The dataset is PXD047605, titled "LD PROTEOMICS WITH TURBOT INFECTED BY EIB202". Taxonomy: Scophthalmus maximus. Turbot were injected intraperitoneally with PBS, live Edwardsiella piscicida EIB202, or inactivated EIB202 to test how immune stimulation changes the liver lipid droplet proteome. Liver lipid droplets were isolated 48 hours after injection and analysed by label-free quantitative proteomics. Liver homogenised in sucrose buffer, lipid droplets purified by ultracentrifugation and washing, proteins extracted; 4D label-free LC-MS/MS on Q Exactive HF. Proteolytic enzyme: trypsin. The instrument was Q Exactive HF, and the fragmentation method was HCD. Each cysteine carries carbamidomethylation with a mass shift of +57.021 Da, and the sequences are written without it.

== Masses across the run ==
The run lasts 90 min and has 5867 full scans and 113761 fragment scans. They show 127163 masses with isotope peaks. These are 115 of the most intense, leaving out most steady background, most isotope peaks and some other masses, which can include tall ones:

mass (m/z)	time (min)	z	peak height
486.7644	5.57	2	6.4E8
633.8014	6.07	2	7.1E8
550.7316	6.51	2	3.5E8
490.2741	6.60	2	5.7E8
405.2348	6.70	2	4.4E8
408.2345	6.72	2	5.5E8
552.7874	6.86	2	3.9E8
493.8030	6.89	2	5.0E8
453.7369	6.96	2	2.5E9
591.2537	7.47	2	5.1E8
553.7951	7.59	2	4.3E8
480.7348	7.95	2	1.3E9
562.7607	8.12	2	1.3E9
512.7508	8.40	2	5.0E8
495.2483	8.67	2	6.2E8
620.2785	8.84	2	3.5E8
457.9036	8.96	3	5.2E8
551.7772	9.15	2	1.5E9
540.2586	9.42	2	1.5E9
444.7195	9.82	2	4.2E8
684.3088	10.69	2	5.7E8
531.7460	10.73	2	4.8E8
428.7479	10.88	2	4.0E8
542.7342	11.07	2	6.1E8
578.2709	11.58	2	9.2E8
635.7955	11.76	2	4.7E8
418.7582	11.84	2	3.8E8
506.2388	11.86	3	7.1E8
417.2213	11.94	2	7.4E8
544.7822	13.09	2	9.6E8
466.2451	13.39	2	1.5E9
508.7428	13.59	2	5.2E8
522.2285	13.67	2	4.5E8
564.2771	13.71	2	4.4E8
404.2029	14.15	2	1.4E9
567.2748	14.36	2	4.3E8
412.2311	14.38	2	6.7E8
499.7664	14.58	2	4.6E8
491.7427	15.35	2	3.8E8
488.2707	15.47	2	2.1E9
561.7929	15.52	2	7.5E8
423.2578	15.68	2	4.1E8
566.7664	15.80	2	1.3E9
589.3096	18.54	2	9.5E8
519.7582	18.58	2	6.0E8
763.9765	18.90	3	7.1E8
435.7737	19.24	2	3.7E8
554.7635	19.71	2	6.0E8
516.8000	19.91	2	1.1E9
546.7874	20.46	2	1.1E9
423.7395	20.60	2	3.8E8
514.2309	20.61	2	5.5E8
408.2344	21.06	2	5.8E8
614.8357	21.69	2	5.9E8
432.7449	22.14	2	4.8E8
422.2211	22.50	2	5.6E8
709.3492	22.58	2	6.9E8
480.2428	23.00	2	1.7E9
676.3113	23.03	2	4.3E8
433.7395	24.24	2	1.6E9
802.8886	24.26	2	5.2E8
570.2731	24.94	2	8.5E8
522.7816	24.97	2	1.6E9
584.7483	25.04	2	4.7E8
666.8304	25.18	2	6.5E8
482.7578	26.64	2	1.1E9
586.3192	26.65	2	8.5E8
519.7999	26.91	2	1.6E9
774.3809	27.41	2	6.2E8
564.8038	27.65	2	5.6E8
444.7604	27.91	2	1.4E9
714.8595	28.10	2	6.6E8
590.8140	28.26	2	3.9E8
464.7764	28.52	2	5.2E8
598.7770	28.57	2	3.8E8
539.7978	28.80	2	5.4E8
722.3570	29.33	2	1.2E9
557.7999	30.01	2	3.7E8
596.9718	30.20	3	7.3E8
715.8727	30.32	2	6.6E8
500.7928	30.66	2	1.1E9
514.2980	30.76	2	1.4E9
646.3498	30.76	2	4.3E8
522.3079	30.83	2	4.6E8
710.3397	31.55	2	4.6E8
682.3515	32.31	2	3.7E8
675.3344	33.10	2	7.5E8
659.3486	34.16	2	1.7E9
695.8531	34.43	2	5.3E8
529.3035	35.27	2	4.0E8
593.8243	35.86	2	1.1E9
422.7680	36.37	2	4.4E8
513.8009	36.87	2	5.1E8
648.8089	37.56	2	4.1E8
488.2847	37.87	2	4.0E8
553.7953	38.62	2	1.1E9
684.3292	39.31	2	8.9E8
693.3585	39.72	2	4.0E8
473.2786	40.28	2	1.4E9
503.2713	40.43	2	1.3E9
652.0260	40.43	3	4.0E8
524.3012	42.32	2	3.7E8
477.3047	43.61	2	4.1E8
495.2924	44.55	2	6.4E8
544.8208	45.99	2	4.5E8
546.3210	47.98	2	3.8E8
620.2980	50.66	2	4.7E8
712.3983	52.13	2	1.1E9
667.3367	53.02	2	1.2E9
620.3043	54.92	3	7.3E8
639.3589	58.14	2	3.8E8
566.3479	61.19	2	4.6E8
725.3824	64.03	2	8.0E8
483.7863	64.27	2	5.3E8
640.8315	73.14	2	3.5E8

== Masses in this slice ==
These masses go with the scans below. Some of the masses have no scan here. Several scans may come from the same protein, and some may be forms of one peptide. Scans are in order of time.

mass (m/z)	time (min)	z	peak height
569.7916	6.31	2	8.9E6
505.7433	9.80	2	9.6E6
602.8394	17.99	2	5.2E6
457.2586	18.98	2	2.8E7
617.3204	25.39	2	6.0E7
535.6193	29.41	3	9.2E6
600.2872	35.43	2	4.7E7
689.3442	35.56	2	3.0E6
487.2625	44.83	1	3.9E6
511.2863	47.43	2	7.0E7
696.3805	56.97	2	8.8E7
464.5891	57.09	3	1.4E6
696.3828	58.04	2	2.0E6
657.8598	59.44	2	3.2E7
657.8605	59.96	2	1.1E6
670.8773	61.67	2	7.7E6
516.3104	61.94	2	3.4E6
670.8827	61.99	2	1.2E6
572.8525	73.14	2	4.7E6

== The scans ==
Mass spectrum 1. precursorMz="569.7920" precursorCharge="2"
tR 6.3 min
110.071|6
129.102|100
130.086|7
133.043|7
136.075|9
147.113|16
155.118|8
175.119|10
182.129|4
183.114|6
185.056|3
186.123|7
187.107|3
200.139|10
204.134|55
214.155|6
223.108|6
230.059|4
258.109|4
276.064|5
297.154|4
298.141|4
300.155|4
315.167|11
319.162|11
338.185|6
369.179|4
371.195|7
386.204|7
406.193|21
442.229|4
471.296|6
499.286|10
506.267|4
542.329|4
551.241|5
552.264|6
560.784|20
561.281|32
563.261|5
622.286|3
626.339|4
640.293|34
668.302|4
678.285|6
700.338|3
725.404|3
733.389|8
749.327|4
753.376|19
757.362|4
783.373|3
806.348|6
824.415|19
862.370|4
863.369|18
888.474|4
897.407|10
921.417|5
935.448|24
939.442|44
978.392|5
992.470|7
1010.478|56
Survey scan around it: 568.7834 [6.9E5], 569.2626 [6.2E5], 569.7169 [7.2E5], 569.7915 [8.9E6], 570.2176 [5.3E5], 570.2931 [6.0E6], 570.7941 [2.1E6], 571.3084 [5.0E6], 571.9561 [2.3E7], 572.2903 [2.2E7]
Assigned peaks: 147.11 y1+ +K, 204.13 y2+ +G, 319.16 y3+ +D, 406.19 y4+ +S, 640.29 y6+ +AY, 753.38 y7+ +L, 824.42 y8+ +A, 939.44 y9+ +D, 1010.48 y10+ +A, 200.14 b2+ +KA, 315.17 b3+ +D, 386.20 b4+ +A, 499.29 b5+ +L, 733.39 b7+ +AY, 935.45 b9+ +SD, 992.47 b10+ +G, 129.10 y1-H2O+, 130.09 y1-NH3+, 186.12 y2-H2O+, 187.11 y2-NH3+, 551.24 y5-H2O+, 622.29 y6-H2O+, 182.13 b2-H2O+, 183.11 b2-NH3+, 297.15 b3-H2O+, 298.14 b3-NH3+, 369.18 b4-NH3+, 471.30 a5+, 560.78 precursor-H2O++, 561.28 precursor-NH3++, 258.11 internal ADA, 300.16 internal DAL, 371.20 internal ADAL, 136.08 Imm-Y
ID: KADALAYSDGK [0.99]

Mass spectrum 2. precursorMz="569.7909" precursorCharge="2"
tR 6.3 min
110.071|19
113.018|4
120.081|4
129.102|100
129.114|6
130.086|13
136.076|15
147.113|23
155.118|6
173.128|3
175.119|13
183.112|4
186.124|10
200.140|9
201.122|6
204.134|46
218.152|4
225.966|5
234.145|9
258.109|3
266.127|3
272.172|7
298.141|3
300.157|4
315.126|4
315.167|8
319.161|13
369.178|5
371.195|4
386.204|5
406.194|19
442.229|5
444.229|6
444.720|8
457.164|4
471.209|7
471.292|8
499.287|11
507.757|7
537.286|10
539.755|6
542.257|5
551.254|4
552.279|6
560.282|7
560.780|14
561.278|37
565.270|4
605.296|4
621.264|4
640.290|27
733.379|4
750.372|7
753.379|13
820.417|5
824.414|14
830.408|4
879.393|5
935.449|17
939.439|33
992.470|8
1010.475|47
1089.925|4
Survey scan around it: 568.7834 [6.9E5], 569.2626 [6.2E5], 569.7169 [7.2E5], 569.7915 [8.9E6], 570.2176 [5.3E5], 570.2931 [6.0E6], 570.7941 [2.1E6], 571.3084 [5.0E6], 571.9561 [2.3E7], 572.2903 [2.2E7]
The same precursor as scan 1 and at about the same time. Recurring here: that scan's y2+, y3+, y4+, y6+, y7+, y8+, y9+ and y10+.
Assigned peaks: 147.11 y1+ +K, 204.13 y2+ +G, 319.16 y3+ +D, 406.19 y4+ +S, 640.29 y6+ +AY, 753.38 y7+ +L, 824.41 y8+ +A, 939.44 y9+ +D, 1010.48 y10+ +A, 200.14 b2+ +KA, 315.17 b3+ +D, 386.20 b4+ +A, 499.29 b5+ +L, 733.38 b7+ +AY, 820.42 b8+ +S, 935.45 b9+ +D, 992.47 b10+ +G, 129.10 y1-H2O+, 130.09 y1-NH3+, 186.12 y2-H2O+, 551.25 y5-H2O+, 183.11 b2-NH3+, 298.14 b3-NH3+, 369.18 b4-NH3+, 471.29 a5+, 560.78 precursor-H2O++, 561.28 precursor-NH3++, 258.11 internal ADA, 300.16 internal DAL, 371.20 internal ADAL, 136.08 Imm-Y
ID: KADALAYSDGK [0.99]

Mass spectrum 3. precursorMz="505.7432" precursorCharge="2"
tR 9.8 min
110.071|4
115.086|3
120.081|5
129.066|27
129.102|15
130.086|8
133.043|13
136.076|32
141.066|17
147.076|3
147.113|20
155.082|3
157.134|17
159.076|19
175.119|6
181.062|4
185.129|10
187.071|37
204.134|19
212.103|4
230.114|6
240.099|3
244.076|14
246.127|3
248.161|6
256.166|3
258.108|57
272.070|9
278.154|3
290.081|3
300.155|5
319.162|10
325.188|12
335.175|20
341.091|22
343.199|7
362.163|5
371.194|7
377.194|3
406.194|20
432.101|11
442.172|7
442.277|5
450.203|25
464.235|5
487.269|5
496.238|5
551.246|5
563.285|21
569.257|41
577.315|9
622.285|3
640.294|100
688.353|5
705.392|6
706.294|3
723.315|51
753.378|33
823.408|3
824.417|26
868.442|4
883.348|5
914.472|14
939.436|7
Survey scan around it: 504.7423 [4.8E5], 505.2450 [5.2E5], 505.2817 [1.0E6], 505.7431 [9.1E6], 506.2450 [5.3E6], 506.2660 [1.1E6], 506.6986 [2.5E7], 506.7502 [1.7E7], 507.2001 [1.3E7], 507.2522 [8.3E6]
Against scan 2, this peptide measures about 128.10 Da lighter. Recurring here: scan 2's y1+, y2+, y3+, y4+, y6+, y7+, y8+ and y9+. Moved by the same mass: scan 2's b3+ to 187.07 (b2+ here), b4+ to 258.11 (b3+ here), b5+ to 371.19 (b4+ here).
Assigned peaks: 147.11 y1+ +K, 204.13 y2+ +G, 319.16 y3+ +D, 406.19 y4+ +S, 569.26 y5+ +Y, 640.29 y6+ +A, 753.38 y7+ +L, 377.19 y7++, 824.42 y8+ +A, 939.44 y9+ +D, 187.07 b2+ +AD, 258.11 b3+ +A, 371.19 b4+ +L, 129.10 y1-H2O+, 130.09 y1-NH3+, 551.25 y5-H2O+, 622.29 y6-H2O+, 240.10 b3-H2O+, 159.08 a2+, 230.11 a3+, 343.20 a4+, 157.13 internal AL-CO, 185.13 internal AL, 256.17 internal ALA, 300.16 internal DAL, 136.08 Imm-Y
ID: ADALAYSDGK [0.99]

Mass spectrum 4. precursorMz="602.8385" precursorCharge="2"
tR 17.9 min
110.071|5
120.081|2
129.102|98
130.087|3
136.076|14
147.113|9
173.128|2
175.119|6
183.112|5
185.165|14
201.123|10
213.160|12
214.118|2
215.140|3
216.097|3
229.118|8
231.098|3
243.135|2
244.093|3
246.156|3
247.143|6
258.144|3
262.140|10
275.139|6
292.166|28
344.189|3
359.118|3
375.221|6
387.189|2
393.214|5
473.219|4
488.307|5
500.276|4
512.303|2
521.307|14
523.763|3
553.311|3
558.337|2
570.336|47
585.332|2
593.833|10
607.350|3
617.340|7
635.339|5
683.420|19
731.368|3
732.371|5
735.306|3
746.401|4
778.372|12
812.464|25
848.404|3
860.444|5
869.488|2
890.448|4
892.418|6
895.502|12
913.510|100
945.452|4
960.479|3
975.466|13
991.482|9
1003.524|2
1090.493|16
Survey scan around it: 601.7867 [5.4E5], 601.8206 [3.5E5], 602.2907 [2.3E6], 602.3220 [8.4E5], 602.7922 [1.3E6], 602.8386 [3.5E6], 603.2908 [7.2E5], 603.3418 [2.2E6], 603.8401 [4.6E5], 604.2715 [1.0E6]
Assigned peaks: 175.12 y1+ +R, 246.16 y2+ +A, 570.34 y5+ +PIN, 683.42 y6+ +L, 812.46 y7+ +E, 913.51 y8+ +T, 521.31 y9++ +K, 292.17 b2+ +YK, 393.21 b3+ +T, 635.34 b5+ +EL, 553.31 y5-NH3+, 895.50 y8-H2O+, 512.30 y9-H2O++, 275.14 b2-NH3+, 607.35 a5+, 593.83 precursor-H2O++, 215.14 internal EL-CO, 231.10 internal TE, 243.14 internal EL, 136.08 Imm-Y
ID: YKTELPINAR [0.99]
Apparently also in the isolation window: LDDNEELIDK (2+), giving 147.11 y1+, 229.12 b2+, 262.14 y2+, 375.22 y3+, 488.31 y4+, 975.47 y8+, 1090.49 y9+

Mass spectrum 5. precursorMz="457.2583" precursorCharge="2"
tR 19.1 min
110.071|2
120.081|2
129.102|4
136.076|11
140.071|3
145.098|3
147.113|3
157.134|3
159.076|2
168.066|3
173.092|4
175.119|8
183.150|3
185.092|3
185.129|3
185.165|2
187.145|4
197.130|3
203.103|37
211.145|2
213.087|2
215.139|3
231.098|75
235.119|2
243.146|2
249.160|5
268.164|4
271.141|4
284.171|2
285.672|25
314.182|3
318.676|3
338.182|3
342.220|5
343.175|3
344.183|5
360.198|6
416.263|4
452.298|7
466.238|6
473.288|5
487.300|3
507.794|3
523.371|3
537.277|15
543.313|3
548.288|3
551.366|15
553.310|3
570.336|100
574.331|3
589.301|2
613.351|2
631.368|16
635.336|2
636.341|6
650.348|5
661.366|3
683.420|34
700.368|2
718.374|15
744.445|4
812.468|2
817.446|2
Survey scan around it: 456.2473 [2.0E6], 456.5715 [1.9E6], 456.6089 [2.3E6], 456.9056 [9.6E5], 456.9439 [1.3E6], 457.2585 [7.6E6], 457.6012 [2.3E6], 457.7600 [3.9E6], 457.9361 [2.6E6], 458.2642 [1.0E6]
Compared with scan 4, the neutral mass is about 291.16 Da lighter. The peaks in common include scan 4's y1+, y5+, y6+ and y7+. Moved by the same mass: that scan's b5+ to 344.18 (b3+ here).
Assigned peaks: 175.12 y1+ +R, 360.20 y3+ +NA, 473.29 y4+ +I, 570.34 y5+ +P, 285.67 y5++, 683.42 y6+ +L, 812.47 y7+ +E, 231.10 b2+ +TE, 344.18 b3+ +L, 343.18 y3-NH3+, 553.31 y5-NH3+, 213.09 b2-H2O+, 650.35 b6-H2O+, 203.10 a2+, 183.15 internal LP-CO, 211.15 internal LP
ID: TELPINAR [0.99]
Apparently also in the isolation window: RPVVVVGSSALQR (3+), giving 416.26 y3+, 452.30 b4+, 487.30 y4+, 551.37 b5+, 574.33 y5+, 661.37 y6+

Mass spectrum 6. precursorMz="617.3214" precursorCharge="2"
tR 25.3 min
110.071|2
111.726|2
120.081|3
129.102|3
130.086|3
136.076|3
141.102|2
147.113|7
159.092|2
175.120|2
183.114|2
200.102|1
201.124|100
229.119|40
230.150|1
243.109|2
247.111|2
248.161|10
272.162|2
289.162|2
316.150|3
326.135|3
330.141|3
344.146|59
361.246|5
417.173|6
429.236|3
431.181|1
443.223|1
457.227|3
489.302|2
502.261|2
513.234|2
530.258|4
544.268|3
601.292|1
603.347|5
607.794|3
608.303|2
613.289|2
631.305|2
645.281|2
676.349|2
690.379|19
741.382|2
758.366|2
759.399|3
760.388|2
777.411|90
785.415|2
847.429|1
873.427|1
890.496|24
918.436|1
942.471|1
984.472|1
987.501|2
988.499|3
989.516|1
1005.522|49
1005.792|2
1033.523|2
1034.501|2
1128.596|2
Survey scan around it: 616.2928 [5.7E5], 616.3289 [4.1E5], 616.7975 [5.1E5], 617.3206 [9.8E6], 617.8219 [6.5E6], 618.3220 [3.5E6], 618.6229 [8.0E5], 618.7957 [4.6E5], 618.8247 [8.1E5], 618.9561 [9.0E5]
Assigned peaks: 147.11 y1+ +K, 248.16 y2+ +T, 361.25 y3+ +I, 489.30 y4+ +Q, 603.35 y5+ +N, 690.38 y6+ +S, 777.41 y7+ +S, 890.50 y8+ +I, 1005.52 y9+ +D, 229.12 b2+ +DL, 344.15 b3+ +D, 457.23 b4+ +I, 129.10 y1-H2O+, 130.09 y1-NH3+, 230.15 y2-H2O+, 759.40 y7-H2O+, 760.39 y7-NH3+, 988.50 y9-NH3+, 326.14 b3-H2O+, 613.29 b6-H2O+, 201.12 a2+, 316.15 a3+, 429.24 a4+, 243.11 internal NQ, 330.14 internal SNQ, 417.17 internal SSNQ, 443.22 internal SNQI
ID: DLDISSNQITK [0.99]

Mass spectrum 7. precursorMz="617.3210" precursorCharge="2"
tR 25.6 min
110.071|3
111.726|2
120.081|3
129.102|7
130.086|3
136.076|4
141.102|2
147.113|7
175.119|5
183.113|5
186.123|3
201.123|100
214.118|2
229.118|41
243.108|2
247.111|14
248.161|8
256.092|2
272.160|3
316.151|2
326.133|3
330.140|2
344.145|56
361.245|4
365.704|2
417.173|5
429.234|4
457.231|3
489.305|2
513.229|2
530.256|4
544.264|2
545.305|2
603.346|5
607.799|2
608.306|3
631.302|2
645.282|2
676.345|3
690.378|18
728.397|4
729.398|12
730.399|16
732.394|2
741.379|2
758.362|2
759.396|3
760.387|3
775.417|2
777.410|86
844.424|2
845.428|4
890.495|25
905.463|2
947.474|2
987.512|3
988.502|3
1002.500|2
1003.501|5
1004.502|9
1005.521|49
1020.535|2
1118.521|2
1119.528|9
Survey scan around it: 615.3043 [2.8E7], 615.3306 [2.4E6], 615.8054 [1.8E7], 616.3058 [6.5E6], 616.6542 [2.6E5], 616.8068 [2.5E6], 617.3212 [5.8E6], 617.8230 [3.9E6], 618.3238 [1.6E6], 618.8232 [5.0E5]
The same precursor as scan 6 and at about the same time. Shared peaks include that scan's y2+, y3+, y4+, y5+, y6+, y7+, y8+ and y9+.
Assigned peaks: 147.11 y1+ +K, 248.16 y2+ +T, 361.25 y3+ +I, 489.31 y4+ +Q, 603.35 y5+ +N, 690.38 y6+ +S, 777.41 y7+ +S, 890.50 y8+ +I, 1005.52 y9+ +D, 229.12 b2+ +DL, 344.15 b3+ +D, 457.23 b4+ +I, 544.26 b5+ +S, 129.10 y1-H2O+, 130.09 y1-NH3+, 759.40 y7-H2O+, 760.39 y7-NH3+, 987.51 y9-H2O+, 988.50 y9-NH3+, 326.13 b3-H2O+, 201.12 a2+, 316.15 a3+, 429.23 a4+, 243.11 internal NQ, 330.14 internal SNQ, 417.17 internal SSNQ
ID: DLDISSNQITK [0.99]

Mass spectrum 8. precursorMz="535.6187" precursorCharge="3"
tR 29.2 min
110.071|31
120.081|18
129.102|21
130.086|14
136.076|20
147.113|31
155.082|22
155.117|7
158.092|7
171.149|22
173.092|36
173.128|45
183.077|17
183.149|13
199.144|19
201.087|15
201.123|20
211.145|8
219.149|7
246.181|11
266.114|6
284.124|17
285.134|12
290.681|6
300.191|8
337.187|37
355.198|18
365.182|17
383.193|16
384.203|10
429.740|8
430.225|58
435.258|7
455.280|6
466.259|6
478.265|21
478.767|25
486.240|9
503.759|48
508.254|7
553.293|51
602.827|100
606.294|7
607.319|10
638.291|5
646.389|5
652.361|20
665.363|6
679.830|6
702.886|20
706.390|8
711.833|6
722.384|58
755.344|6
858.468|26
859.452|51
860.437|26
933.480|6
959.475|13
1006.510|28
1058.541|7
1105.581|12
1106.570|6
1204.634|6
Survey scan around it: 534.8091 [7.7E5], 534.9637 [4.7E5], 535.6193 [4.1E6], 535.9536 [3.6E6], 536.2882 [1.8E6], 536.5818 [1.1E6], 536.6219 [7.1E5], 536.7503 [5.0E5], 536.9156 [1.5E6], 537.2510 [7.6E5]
Assigned peaks: 147.11 y1+ +K, 246.18 y2+ +V, 665.36 y6+, 722.38 y7+ +G, 430.23 y8++ +H, 1006.51 y9+ +F, 503.76 y9++, 1105.58 y10+ +V, 553.29 y10++, 602.83 y11++ +V, 652.36 y12++ +V, 702.89 y13++ +T, 201.09 b2+ +EA, 129.10 y1-H2O+, 130.09 y1-NH3+, 183.08 b2-H2O+, 284.12 b3-H2O+, 383.19 b4-H2O+, 173.09 a2+, 171.15 internal VV-CO, 173.13 internal TV-CO, 199.14 internal VV, 201.12 internal TV, 285.13 internal FH, 300.19 internal TVV, 384.20 internal VFH, 110.07 Imm-H, 120.08 Imm-F, 136.08 Imm-Y
ID: EATVVVFHGAQGYVK [0.99]

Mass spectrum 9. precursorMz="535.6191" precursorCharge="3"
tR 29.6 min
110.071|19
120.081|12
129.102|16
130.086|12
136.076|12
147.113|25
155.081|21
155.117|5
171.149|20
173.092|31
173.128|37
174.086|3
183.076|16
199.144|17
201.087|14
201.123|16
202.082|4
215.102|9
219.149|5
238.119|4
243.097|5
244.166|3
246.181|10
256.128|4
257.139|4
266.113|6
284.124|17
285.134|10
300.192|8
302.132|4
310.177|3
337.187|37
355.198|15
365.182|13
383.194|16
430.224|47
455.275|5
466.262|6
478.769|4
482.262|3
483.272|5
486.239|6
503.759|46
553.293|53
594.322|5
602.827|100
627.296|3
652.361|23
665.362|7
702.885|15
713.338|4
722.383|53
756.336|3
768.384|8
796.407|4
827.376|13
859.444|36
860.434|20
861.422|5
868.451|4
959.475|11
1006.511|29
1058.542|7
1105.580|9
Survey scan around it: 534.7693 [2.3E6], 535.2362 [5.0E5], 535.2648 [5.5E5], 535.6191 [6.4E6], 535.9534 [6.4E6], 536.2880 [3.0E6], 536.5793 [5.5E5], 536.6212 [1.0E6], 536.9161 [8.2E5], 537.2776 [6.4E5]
Same precursor as scan 8 and at about the same time. Recurring here: that scan's y8++, y9+, y9++, y10+, y10++, y11++, y12++ and y13++.
Assigned peaks: 147.11 y1+ +K, 246.18 y2+ +V, 466.26 y4+ +GY, 594.32 y5+ +Q, 665.36 y6+ +A, 722.38 y7+ +G, 859.44 y8+ +H, 430.22 y8++, 1006.51 y9+ +F, 503.76 y9++, 1105.58 y10+ +V, 553.29 y10++, 602.83 y11++ +V, 652.36 y12++ +V, 702.89 y13++ +T, 201.09 b2+ +EA, 302.13 b3+ +T, 129.10 y1-H2O+, 130.09 y1-NH3+, 183.08 b2-H2O+, 284.12 b3-H2O+, 383.19 b4-H2O+, 482.26 b5-H2O+, 173.09 a2+, 171.15 internal VV-CO, 173.13 internal TV-CO, 199.14 internal VV, 201.12 internal TV, 257.14 internal FH-CO, 285.13 internal FH, 300.19 internal TVV, 483.27 internal VVFH, 110.07 Imm-H, 120.08 Imm-F, 136.08 Imm-Y
ID: EATVVVFHGAQGYVK [0.99]

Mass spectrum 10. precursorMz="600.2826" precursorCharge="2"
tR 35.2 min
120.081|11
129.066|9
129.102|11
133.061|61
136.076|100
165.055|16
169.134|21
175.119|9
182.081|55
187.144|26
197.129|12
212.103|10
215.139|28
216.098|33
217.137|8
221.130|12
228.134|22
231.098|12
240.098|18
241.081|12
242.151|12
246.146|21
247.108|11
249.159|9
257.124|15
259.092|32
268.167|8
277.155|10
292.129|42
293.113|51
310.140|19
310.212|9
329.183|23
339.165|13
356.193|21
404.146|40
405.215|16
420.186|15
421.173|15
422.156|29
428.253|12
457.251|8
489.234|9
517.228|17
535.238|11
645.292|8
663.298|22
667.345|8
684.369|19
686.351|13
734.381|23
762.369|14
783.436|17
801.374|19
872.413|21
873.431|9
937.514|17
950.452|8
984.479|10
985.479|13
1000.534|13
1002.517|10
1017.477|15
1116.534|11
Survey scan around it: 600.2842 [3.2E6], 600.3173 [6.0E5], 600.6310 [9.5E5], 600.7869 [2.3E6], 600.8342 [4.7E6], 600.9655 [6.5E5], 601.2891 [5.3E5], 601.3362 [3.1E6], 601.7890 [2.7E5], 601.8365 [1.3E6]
Assigned peaks: 182.08 y1+ +Y, 310.14 y2+ +Q, 259.09 b2+ +EE, 422.16 b3+ +Y, 535.24 b4+ +L, 663.30 b5+ +Q, 762.37 b6+ +V, 292.13 y2-H2O+, 293.11 y2-NH3+, 420.19 y3-H2O+, 421.17 y3-NH3+, 241.08 b2-H2O+, 404.15 b3-H2O+, 517.23 b4-H2O+, 645.29 b5-H2O+, 872.41 b7-H2O+, 231.10 a2+, 356.19 internal QVQ, 405.22 internal YLQ, 136.08 Imm-Y
ID: EEYLQVQQY [0.99]

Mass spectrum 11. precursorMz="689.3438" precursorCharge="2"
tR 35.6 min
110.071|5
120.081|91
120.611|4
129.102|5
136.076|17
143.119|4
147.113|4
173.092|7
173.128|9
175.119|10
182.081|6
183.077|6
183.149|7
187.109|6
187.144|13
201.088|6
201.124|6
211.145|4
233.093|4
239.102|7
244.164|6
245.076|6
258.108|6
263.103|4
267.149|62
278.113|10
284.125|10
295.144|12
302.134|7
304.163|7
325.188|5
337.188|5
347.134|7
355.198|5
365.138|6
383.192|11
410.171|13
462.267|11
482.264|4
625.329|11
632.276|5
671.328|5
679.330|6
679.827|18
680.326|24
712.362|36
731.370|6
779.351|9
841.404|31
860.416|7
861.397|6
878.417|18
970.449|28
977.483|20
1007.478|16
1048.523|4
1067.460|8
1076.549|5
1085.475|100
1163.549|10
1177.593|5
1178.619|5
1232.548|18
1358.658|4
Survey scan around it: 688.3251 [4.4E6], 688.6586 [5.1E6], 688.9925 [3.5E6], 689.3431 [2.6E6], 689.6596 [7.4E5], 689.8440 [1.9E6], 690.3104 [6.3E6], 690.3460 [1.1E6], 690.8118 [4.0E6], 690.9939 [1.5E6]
Compared with scan 8, this peptide measures about 227.16 Da lighter. Shared peaks include that scan's b2+. Moved by the same mass: scan 8's y9+ to 779.35 (y7+ here), y10+ to 878.42 (y8+ here).
Assigned peaks: 182.08 y1+ +Y, 239.10 y2+ +G, 632.28 y6+, 779.35 y7+ +F, 878.42 y8+ +V, 977.48 y9+ +V, 1076.55 y10+ +V, 1177.59 y11+ +T, 201.09 b2+ +EA, 302.13 b3+ +T, 861.40 y8-NH3+, 183.08 b2-H2O+, 284.13 b3-H2O+, 383.19 b4-H2O+, 482.26 b5-H2O+, 173.09 a2+, 680.33 precursor-H2O++, 110.07 Imm-H, 120.08 Imm-F, 136.08 Imm-Y
ID: EATVVVFHGAQGY [0.99]

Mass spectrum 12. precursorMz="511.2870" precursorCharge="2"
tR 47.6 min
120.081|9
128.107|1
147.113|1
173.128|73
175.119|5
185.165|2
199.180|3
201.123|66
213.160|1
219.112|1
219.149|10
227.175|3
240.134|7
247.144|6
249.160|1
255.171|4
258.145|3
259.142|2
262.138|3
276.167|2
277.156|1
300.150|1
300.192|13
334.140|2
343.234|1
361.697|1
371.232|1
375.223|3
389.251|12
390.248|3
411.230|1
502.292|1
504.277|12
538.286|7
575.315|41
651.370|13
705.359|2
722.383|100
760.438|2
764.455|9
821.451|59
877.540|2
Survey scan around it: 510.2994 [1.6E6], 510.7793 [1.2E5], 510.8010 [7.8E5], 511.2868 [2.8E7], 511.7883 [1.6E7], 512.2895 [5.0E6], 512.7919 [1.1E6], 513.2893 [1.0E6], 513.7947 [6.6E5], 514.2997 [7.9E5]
Assigned peaks: 175.12 y1+ +R, 276.17 y2+ +T, 389.25 y3+ +L, 504.28 y4+ +D, 575.32 y5+ +A, 722.38 y6+ +F, 361.70 y6++, 821.45 y7+ +V, 411.23 y7++, 201.12 b2+ +SL, 300.19 b3+ +V, 259.14 y2-NH3+, 705.36 y6-NH3+, 173.13 a2+, 185.17 internal LV-CO, 213.16 internal LV, 219.11 internal FA, 219.15 internal VF-CO, 247.14 internal VF, 334.14 internal FAD, 120.08 Imm-F
ID: SLVFADLTR [0.99]

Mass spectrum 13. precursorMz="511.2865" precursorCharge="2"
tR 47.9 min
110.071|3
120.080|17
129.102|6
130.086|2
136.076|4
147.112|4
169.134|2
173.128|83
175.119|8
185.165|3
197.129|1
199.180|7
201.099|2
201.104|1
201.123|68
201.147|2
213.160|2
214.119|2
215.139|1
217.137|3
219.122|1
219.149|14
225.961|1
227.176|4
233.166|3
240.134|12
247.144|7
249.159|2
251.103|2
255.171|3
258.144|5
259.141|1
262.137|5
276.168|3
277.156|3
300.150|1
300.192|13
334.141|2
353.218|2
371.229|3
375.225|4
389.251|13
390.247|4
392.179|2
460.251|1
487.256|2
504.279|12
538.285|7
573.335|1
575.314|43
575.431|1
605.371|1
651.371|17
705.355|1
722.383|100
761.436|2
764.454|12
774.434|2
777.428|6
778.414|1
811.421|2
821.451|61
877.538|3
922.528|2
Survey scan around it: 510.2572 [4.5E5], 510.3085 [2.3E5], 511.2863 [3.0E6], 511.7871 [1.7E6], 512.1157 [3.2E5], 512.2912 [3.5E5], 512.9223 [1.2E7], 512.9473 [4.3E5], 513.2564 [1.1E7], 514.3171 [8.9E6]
The same precursor as scan 12 and at about the same time. Recurring here: scan 12's b3+, y1+, y2+, y3+, y4+, y5+, y6+ and y7+.
Assigned peaks: 175.12 y1+ +R, 276.17 y2+ +T, 389.25 y3+ +L, 504.28 y4+ +D, 575.31 y5+ +A, 722.38 y6+ +F, 821.45 y7+ +V, 201.12 b2+ +SL, 300.19 b3+ +V, 259.14 y2-NH3+, 487.26 y4-NH3+, 705.36 y6-NH3+, 173.13 a2+, 185.17 internal LV-CO, 197.13 internal LT-H2O, 213.16 internal LV, 215.14 internal LT, 219.15 internal VF-CO, 247.14 internal VF, 334.14 internal FAD, 120.08 Imm-F
ID: SLVFADLTR [0.99]

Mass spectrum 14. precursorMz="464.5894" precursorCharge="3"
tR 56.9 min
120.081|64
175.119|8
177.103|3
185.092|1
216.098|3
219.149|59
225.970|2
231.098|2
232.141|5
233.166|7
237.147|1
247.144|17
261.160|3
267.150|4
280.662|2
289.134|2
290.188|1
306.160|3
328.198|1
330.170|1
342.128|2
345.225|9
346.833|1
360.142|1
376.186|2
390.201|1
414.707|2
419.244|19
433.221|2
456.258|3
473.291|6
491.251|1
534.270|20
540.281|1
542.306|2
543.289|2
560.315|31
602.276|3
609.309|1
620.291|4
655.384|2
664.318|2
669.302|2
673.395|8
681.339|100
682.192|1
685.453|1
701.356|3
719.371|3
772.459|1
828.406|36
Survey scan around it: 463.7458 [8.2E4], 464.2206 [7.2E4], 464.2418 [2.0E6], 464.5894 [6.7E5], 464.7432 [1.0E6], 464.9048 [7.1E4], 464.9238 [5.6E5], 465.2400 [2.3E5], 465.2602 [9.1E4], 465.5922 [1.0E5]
Assigned peaks: 175.12 y1+ +R, 232.14 y2+ +G, 345.23 y3+ +L, 473.29 y4+ +Q, 237.15 y4++, 560.32 y5+ +S, 280.66 y5++, 673.40 y6+ +L, 772.46 y7+ +V, 261.16 b2+ +FL, 390.20 b3+ +E, 491.25 b4+ +T, 620.29 b5+ +E, 719.37 b6+ +V, 328.20 y3-NH3+, 456.26 y4-NH3+, 542.31 y5-H2O+, 543.29 y5-NH3+, 655.38 y6-H2O+, 602.28 b5-H2O+, 701.36 b6-H2O+, 233.17 a2+, 342.13 internal ETE-H2O, 360.14 internal ETE, 120.08 Imm-F
ID: FLETEVLSQLGR [0.99]
Apparently also in the isolation window: VFFDLMR (2+), giving 247.14 b2+, 306.16 y2+, 419.24 y3+, 534.27 y4+, 681.34 y5+, 828.41 y6+

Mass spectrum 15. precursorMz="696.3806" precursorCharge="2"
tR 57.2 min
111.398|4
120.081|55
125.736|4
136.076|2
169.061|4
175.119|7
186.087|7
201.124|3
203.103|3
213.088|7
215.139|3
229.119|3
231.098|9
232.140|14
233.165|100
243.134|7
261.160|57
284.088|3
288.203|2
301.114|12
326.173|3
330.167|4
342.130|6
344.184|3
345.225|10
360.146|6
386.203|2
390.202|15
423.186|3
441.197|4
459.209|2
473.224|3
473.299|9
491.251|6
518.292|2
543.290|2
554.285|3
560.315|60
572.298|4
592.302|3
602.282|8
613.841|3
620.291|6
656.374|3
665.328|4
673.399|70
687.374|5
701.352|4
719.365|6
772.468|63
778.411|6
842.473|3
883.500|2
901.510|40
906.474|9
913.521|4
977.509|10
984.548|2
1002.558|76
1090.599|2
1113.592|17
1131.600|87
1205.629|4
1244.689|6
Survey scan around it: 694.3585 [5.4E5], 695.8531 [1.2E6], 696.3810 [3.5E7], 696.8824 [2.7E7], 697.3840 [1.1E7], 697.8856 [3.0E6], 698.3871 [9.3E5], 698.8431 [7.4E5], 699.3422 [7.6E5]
Same neutral mass as scan 14, in a different charge state and at about the same time. The peaks in common include that scan's b5+, b6+, y1+, y2+, y3+, y5+, y6+ and y7+.
Assigned peaks: 175.12 y1+ +R, 232.14 y2+ +G, 345.23 y3+ +L, 560.32 y5+ +SQ, 673.40 y6+ +L, 772.47 y7+ +V, 901.51 y8+ +E, 1002.56 y9+ +T, 1131.60 y10+ +E, 1244.69 y11+ +L, 261.16 b2+ +FL, 390.20 b3+ +E, 491.25 b4+ +T, 620.29 b5+ +E, 719.37 b6+ +V, 543.29 y5-NH3+, 656.37 y6-NH3+, 883.50 y8-H2O+, 984.55 y9-H2O+, 1113.59 y10-H2O+, 613.84 y11-H2O++, 602.28 b5-H2O+, 701.35 b6-H2O+, 233.17 a2+, 592.30 a5+, 687.37 precursor-H2O++, 201.12 internal LS, 203.10 internal ET-CO, 213.09 internal ET-H2O, 215.14 internal LE-CO, 229.12 internal EV, 231.10 internal ET, 243.13 internal LE, 326.17 internal LET-H2O, 330.17 internal TEV, 344.18 internal LET, 386.20 internal SQLG, 459.21 internal ETEV, 473.22 internal LETE, 120.08 Imm-F
ID: FLETEVLSQLGR [0.99]

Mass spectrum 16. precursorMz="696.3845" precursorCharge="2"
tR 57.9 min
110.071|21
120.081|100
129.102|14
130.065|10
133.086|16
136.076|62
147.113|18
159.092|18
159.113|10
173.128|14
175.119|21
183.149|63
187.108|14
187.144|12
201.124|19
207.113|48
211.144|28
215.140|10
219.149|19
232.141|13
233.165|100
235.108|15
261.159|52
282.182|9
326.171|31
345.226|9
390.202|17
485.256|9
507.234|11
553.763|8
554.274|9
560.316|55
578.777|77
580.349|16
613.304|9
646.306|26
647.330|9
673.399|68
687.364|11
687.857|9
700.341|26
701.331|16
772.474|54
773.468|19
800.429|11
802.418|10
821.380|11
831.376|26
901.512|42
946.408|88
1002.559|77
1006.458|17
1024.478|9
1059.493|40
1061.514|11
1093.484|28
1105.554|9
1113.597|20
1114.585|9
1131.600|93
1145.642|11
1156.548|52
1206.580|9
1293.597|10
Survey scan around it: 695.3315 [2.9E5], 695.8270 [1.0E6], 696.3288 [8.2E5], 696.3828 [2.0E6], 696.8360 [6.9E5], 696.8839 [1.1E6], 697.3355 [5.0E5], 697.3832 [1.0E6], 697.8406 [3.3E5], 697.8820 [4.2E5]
Same precursor as scan 15. Shared peaks include scan 15's y2+, y3+, y5+, y6+, y7+, y8+, y9+ and y10+.
Assigned peaks: 175.12 y1+ +R, 232.14 y2+ +G, 345.23 y3+ +L, 560.32 y5+ +SQ, 673.40 y6+ +L, 772.47 y7+ +V, 901.51 y8+ +E, 1002.56 y9+ +T, 1131.60 y10+ +E, 261.16 b2+ +FL, 390.20 b3+ +E, 1113.60 y10-H2O+, 1114.59 y10-NH3+, 233.17 a2+, 173.13 internal LS-CO, 201.12 internal LS, 120.08 Imm-F
ID: FLETEVLSQLGR [0.90]

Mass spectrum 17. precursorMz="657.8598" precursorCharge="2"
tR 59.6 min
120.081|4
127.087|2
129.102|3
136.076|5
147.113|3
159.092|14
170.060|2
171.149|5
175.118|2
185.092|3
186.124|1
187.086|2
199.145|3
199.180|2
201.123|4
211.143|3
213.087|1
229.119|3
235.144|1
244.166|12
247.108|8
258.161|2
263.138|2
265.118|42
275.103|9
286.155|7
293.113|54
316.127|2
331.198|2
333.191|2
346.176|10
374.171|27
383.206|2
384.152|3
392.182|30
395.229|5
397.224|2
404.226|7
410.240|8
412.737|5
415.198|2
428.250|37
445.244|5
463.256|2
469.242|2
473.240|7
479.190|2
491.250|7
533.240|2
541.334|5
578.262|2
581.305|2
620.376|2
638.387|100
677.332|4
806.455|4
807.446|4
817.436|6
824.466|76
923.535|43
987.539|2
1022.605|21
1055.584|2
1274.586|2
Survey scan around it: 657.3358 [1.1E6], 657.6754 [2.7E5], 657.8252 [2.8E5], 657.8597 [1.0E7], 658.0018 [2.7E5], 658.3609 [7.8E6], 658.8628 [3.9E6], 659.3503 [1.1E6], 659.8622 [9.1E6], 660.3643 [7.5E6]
Assigned peaks: 147.11 y1+ +K, 244.17 y2+ +P, 331.20 y3+ +S, 428.25 y4+ +P, 541.33 y5+ +L, 638.39 y6+ +P, 824.47 y7+ +W, 412.74 y7++, 923.54 y8+ +V, 1022.61 y9+ +V, 293.11 b2+ +EY, 392.18 b3+ +V, 491.25 b4+ +V, 677.33 b5+ +W, 129.10 y1-H2O+, 410.24 y4-H2O+, 620.38 y6-H2O+, 806.46 y7-H2O+, 807.45 y7-NH3+, 404.23 y7-NH3++, 275.10 b2-H2O+, 374.17 b3-H2O+, 473.24 b4-H2O+, 265.12 a2+, 463.26 a4+, 171.15 internal VV-CO, 185.09 internal PS, 199.15 internal VV, 211.14 internal PL, 235.14 internal YV-CO, 258.16 internal VW-CO, 263.14 internal YV, 286.16 internal VW, 383.21 internal VWP, 395.23 internal PLPS, 397.22 internal WPL, 136.08 Imm-Y, 159.09 Imm-W
ID: EYVVWPLPSPK [0.99]

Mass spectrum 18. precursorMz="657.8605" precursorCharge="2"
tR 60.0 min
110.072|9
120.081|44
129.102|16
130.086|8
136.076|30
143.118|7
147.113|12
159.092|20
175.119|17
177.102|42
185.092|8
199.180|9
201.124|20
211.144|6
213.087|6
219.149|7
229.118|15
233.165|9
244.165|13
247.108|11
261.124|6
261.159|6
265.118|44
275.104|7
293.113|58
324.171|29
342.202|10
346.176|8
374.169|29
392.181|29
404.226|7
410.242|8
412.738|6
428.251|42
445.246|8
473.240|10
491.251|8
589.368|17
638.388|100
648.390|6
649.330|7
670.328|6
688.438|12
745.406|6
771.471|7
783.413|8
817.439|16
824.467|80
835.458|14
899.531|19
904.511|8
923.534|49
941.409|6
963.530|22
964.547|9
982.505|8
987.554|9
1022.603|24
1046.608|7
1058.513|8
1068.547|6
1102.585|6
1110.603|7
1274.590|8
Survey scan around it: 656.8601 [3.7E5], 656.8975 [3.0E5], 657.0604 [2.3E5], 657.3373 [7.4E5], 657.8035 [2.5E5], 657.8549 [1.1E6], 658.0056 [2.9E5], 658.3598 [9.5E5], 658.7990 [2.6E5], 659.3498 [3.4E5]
Same precursor as scan 17 and at about the same time. Shared peaks include scan 17's y1+, y2+, y4+, y6+, y7+, y7++, y8+ and y9+.
Assigned peaks: 147.11 y1+ +K, 244.17 y2+ +P, 428.25 y4+ +PS, 638.39 y6+ +PL, 824.47 y7+ +W, 412.74 y7++, 923.53 y8+ +V, 1022.60 y9+ +V, 293.11 b2+ +EY, 392.18 b3+ +V, 491.25 b4+ +V, 129.10 y1-H2O+, 130.09 y1-NH3+, 410.24 y4-H2O+, 404.23 y7-NH3++, 275.10 b2-H2O+, 374.17 b3-H2O+, 473.24 b4-H2O+, 265.12 a2+, 185.09 internal PS, 211.14 internal PL, 136.08 Imm-Y, 159.09 Imm-W
ID: EYVVWPLPSPK [0.99]

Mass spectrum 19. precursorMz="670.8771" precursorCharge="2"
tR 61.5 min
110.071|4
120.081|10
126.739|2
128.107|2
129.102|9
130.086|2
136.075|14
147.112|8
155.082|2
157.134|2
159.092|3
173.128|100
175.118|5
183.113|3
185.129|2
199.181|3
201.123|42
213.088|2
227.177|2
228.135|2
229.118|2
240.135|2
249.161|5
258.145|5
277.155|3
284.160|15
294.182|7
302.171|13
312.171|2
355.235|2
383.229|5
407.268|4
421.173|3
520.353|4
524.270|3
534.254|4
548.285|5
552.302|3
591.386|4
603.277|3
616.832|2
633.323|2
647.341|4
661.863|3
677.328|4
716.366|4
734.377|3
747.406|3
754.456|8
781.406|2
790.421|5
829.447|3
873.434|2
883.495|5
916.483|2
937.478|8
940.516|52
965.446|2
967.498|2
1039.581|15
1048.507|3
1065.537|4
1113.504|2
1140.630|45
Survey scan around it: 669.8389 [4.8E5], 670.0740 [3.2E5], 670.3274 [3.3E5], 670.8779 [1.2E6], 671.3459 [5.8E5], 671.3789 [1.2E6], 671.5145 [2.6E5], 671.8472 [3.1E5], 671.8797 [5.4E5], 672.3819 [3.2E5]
Assigned peaks: 147.11 y1+ +K, 294.18 y2+ +F, 407.27 y3+ +L, 520.35 y4+ +L, 591.39 y5+ +A, 754.46 y6+ +Y, 883.50 y7+ +E, 940.52 y8+ +G, 1039.58 y9+ +V, 1140.63 y10+ +T, 201.12 b2+ +TV, 302.17 b3+ +T, 129.10 y1-H2O+, 130.09 y1-NH3+, 277.16 y2-NH3+, 183.11 b2-H2O+, 284.16 b3-H2O+, 383.23 b4-H2O+, 916.48 b9-H2O+, 173.13 a2+, 157.13 internal AL-CO, 185.13 internal AL, 199.18 internal LL-CO, 227.18 internal LL, 240.14 internal TVG-H2O, 258.15 internal TVG, 421.17 internal GEYA, 120.08 Imm-F, 136.08 Imm-Y
ID: TVTVGEYALLFK [0.99]

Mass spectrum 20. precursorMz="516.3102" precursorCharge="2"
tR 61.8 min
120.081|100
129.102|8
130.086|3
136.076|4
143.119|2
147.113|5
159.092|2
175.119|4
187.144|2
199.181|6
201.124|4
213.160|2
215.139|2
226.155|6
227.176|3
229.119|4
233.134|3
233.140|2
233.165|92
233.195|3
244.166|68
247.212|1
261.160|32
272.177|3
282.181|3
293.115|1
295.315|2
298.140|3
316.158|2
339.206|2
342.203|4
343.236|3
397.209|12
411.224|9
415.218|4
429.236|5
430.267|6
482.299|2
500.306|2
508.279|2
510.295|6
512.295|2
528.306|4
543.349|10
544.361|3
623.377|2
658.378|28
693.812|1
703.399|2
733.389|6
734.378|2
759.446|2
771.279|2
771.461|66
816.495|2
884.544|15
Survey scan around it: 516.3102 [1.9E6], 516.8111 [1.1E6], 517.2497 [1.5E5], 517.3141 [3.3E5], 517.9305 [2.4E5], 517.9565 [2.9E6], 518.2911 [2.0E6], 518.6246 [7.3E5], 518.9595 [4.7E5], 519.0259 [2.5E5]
Assigned peaks: 147.11 y1+ +K, 244.17 y2+ +P, 343.24 y3+ +V, 430.27 y4+ +S, 543.35 y5+ +L, 272.18 y5++, 658.38 y6+ +D, 771.46 y7+ +I, 884.54 y8+ +L, 261.16 b2+ +FL, 129.10 y1-H2O+, 130.09 y1-NH3+, 226.16 y2-H2O+, 233.17 a2+, 199.18 internal LI-CO, 201.12 internal LS, 227.18 internal LI, 229.12 internal ID, 342.20 internal LID, 415.22 internal DLSV, 429.24 internal IDLS, 120.08 Imm-F
ID: FLIDLSVPK [0.99]

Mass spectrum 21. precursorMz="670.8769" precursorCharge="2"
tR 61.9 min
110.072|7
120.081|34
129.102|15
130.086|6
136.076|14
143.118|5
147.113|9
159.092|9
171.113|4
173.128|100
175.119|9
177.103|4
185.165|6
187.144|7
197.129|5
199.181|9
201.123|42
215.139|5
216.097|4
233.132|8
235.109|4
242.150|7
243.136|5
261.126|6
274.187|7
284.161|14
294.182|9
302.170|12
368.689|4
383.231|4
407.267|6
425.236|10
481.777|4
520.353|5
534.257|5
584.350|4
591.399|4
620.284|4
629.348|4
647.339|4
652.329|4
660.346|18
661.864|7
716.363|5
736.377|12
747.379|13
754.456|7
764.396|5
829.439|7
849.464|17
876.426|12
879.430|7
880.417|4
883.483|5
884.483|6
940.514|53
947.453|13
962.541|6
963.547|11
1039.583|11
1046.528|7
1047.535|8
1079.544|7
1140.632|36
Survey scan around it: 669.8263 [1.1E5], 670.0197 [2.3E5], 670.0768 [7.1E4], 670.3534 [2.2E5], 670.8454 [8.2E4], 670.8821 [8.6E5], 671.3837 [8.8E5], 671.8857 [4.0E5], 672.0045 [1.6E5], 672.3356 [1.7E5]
The same precursor as scan 19 and at about the same time. Shared peaks include that scan's y1+, y2+, y3+, y4+, y6+, y8+, y9+ and y10+.
Assigned peaks: 147.11 y1+ +K, 294.18 y2+ +F, 407.27 y3+ +L, 520.35 y4+ +L, 754.46 y6+ +YA, 940.51 y8+ +GE, 1039.58 y9+ +V, 1140.63 y10+ +T, 201.12 b2+ +TV, 302.17 b3+ +T, 129.10 y1-H2O+, 130.09 y1-NH3+, 284.16 b3-H2O+, 383.23 b4-H2O+, 173.13 a2+, 235.11 internal YA, 120.08 Imm-F, 136.08 Imm-Y
ID: TVTVGEYALLFK [0.99]
Apparently also in the isolation window: HQPPYLLLVAESPSFPGR (3+), giving 175.12 y1+, 660.35 y6+, 736.38 b6+, 747.38 y7+, 849.46 b7+, 876.43 y8+, 947.45 y9+, 962.54 b8+, 1046.53 y10+

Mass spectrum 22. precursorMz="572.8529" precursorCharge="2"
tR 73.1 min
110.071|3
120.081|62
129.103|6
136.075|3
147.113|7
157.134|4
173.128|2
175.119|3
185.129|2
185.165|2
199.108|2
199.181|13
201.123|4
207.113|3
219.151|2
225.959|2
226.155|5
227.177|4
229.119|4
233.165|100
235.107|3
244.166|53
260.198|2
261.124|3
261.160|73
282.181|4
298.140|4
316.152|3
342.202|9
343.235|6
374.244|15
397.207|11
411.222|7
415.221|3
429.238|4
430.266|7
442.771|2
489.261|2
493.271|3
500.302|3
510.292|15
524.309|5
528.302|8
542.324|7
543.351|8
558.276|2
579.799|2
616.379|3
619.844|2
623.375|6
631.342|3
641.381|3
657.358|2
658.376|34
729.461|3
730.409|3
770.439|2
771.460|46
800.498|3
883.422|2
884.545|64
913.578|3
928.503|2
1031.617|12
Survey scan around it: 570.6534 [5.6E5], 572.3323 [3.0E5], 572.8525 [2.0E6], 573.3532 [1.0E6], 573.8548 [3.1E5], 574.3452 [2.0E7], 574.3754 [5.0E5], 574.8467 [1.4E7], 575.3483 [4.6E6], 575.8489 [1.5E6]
Against scan 20, this peptide measures about 113.09 Da heavier. Shared peaks include that scan's y1+, y2+, y3+, y4+, y5+, y6+, y7+ and y8+. Shifted by that mass: scan 20's b2+ to 374.24 (b3+ here).
Assigned peaks: 147.11 y1+ +K, 244.17 y2+ +P, 343.24 y3+ +V, 430.27 y4+ +S, 543.35 y5+ +L, 658.38 y6+ +D, 771.46 y7+ +I, 884.55 y8+ +L, 442.77 y8++, 1031.62 y9+ +F, 261.16 b2+ +LF, 374.24 b3+ +L, 129.10 y1-H2O+, 226.16 y2-H2O+, 233.17 a2+, 173.13 internal LS-CO, 199.18 internal LI-CO, 201.12 internal LS, 227.18 internal LI, 229.12 internal ID, 298.14 internal DLS-H2O, 316.15 internal DLS, 342.20 internal LID, 415.22 internal DLSV, 120.08 Imm-F
ID: LFLIDLSVPK [0.99]

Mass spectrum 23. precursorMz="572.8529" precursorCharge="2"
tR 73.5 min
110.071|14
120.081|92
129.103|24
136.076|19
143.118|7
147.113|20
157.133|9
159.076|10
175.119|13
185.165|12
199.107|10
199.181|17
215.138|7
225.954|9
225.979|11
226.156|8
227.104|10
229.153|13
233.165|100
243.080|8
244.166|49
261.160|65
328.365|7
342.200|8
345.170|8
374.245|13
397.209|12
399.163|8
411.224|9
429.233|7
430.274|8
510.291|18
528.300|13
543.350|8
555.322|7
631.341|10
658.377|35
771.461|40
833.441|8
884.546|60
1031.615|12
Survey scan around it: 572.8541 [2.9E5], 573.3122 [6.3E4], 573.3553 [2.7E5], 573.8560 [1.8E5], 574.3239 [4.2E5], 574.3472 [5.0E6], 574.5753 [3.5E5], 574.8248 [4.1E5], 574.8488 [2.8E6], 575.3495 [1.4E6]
The same precursor as scan 22 and at about the same time. Recurring here: scan 22's b3+, y1+, y2+, y5+, y6+, y7+, y8+ and y9+.
Assigned peaks: 147.11 y1+ +K, 244.17 y2+ +P, 543.35 y5+ +LSV, 658.38 y6+ +D, 771.46 y7+ +I, 884.55 y8+ +L, 1031.62 y9+ +F, 261.16 b2+ +LF, 374.25 b3+ +L, 129.10 y1-H2O+, 226.16 y2-H2O+, 233.17 a2+, 342.20 internal LID, 429.23 internal IDLS, 120.08 Imm-F
ID: LFLIDLSVPK [0.99]

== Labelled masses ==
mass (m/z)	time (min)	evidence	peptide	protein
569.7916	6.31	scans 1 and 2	KADALAYSDGK	Amine oxidase (A0A6A4SJ03)
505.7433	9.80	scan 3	ADALAYSDGK	Amine oxidase (A0A6A4SJ03)
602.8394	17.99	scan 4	YKTELPINAR	Amine oxidase (A0A6A4SJ03)
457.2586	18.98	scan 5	TELPINAR	Amine oxidase (A0A6A4SJ03)
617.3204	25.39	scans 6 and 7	DLDISSNQITK	Amine oxidase (A0A6A4SJ03)
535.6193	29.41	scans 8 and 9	EATVVVFHGAQGYVK	Amine oxidase (A0A6A4SJ03)
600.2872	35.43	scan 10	EEYLQVQQY	Amine oxidase (A0A6A4SJ03)
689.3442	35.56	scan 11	EATVVVFHGAQGY	Amine oxidase (A0A6A4SJ03)
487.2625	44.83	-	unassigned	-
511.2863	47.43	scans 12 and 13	SLVFADLTR	Amine oxidase (A0A6A4SJ03)
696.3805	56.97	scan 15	FLETEVLSQLGR	Amine oxidase (A0A6A4SJ03)
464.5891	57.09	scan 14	FLETEVLSQLGR	Amine oxidase (A0A6A4SJ03)
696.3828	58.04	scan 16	FLETEVLSQLGR	Amine oxidase (A0A6A4SJ03)
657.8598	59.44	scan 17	EYVVWPLPSPK	Amine oxidase (A0A6A4SJ03)
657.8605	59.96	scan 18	EYVVWPLPSPK	Amine oxidase (A0A6A4SJ03)
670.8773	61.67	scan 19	TVTVGEYALLFK	Amine oxidase (A0A6A4SJ03)
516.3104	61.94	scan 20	FLIDLSVPK	Amine oxidase (A0A6A4SJ03)
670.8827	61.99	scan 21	TVTVGEYALLFK	Amine oxidase (A0A6A4SJ03)
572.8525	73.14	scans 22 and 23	LFLIDLSVPK	Amine oxidase (A0A6A4SJ03)

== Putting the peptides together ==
- Scans 1, 2, 3, 4, 5, 6, 7, 8, 9, 10, 11, 12, 13, 14, 15, 16, 17, 18, 19, 20, 21, 22 and 23: 14 peptides of Amine oxidase (F2P81_014458, A0A6A4SJ03). These scans cover residues 1313-1330, 1336-1346, 1352-1372, 1379-1404 and 1414-1447 of its 2018 residues.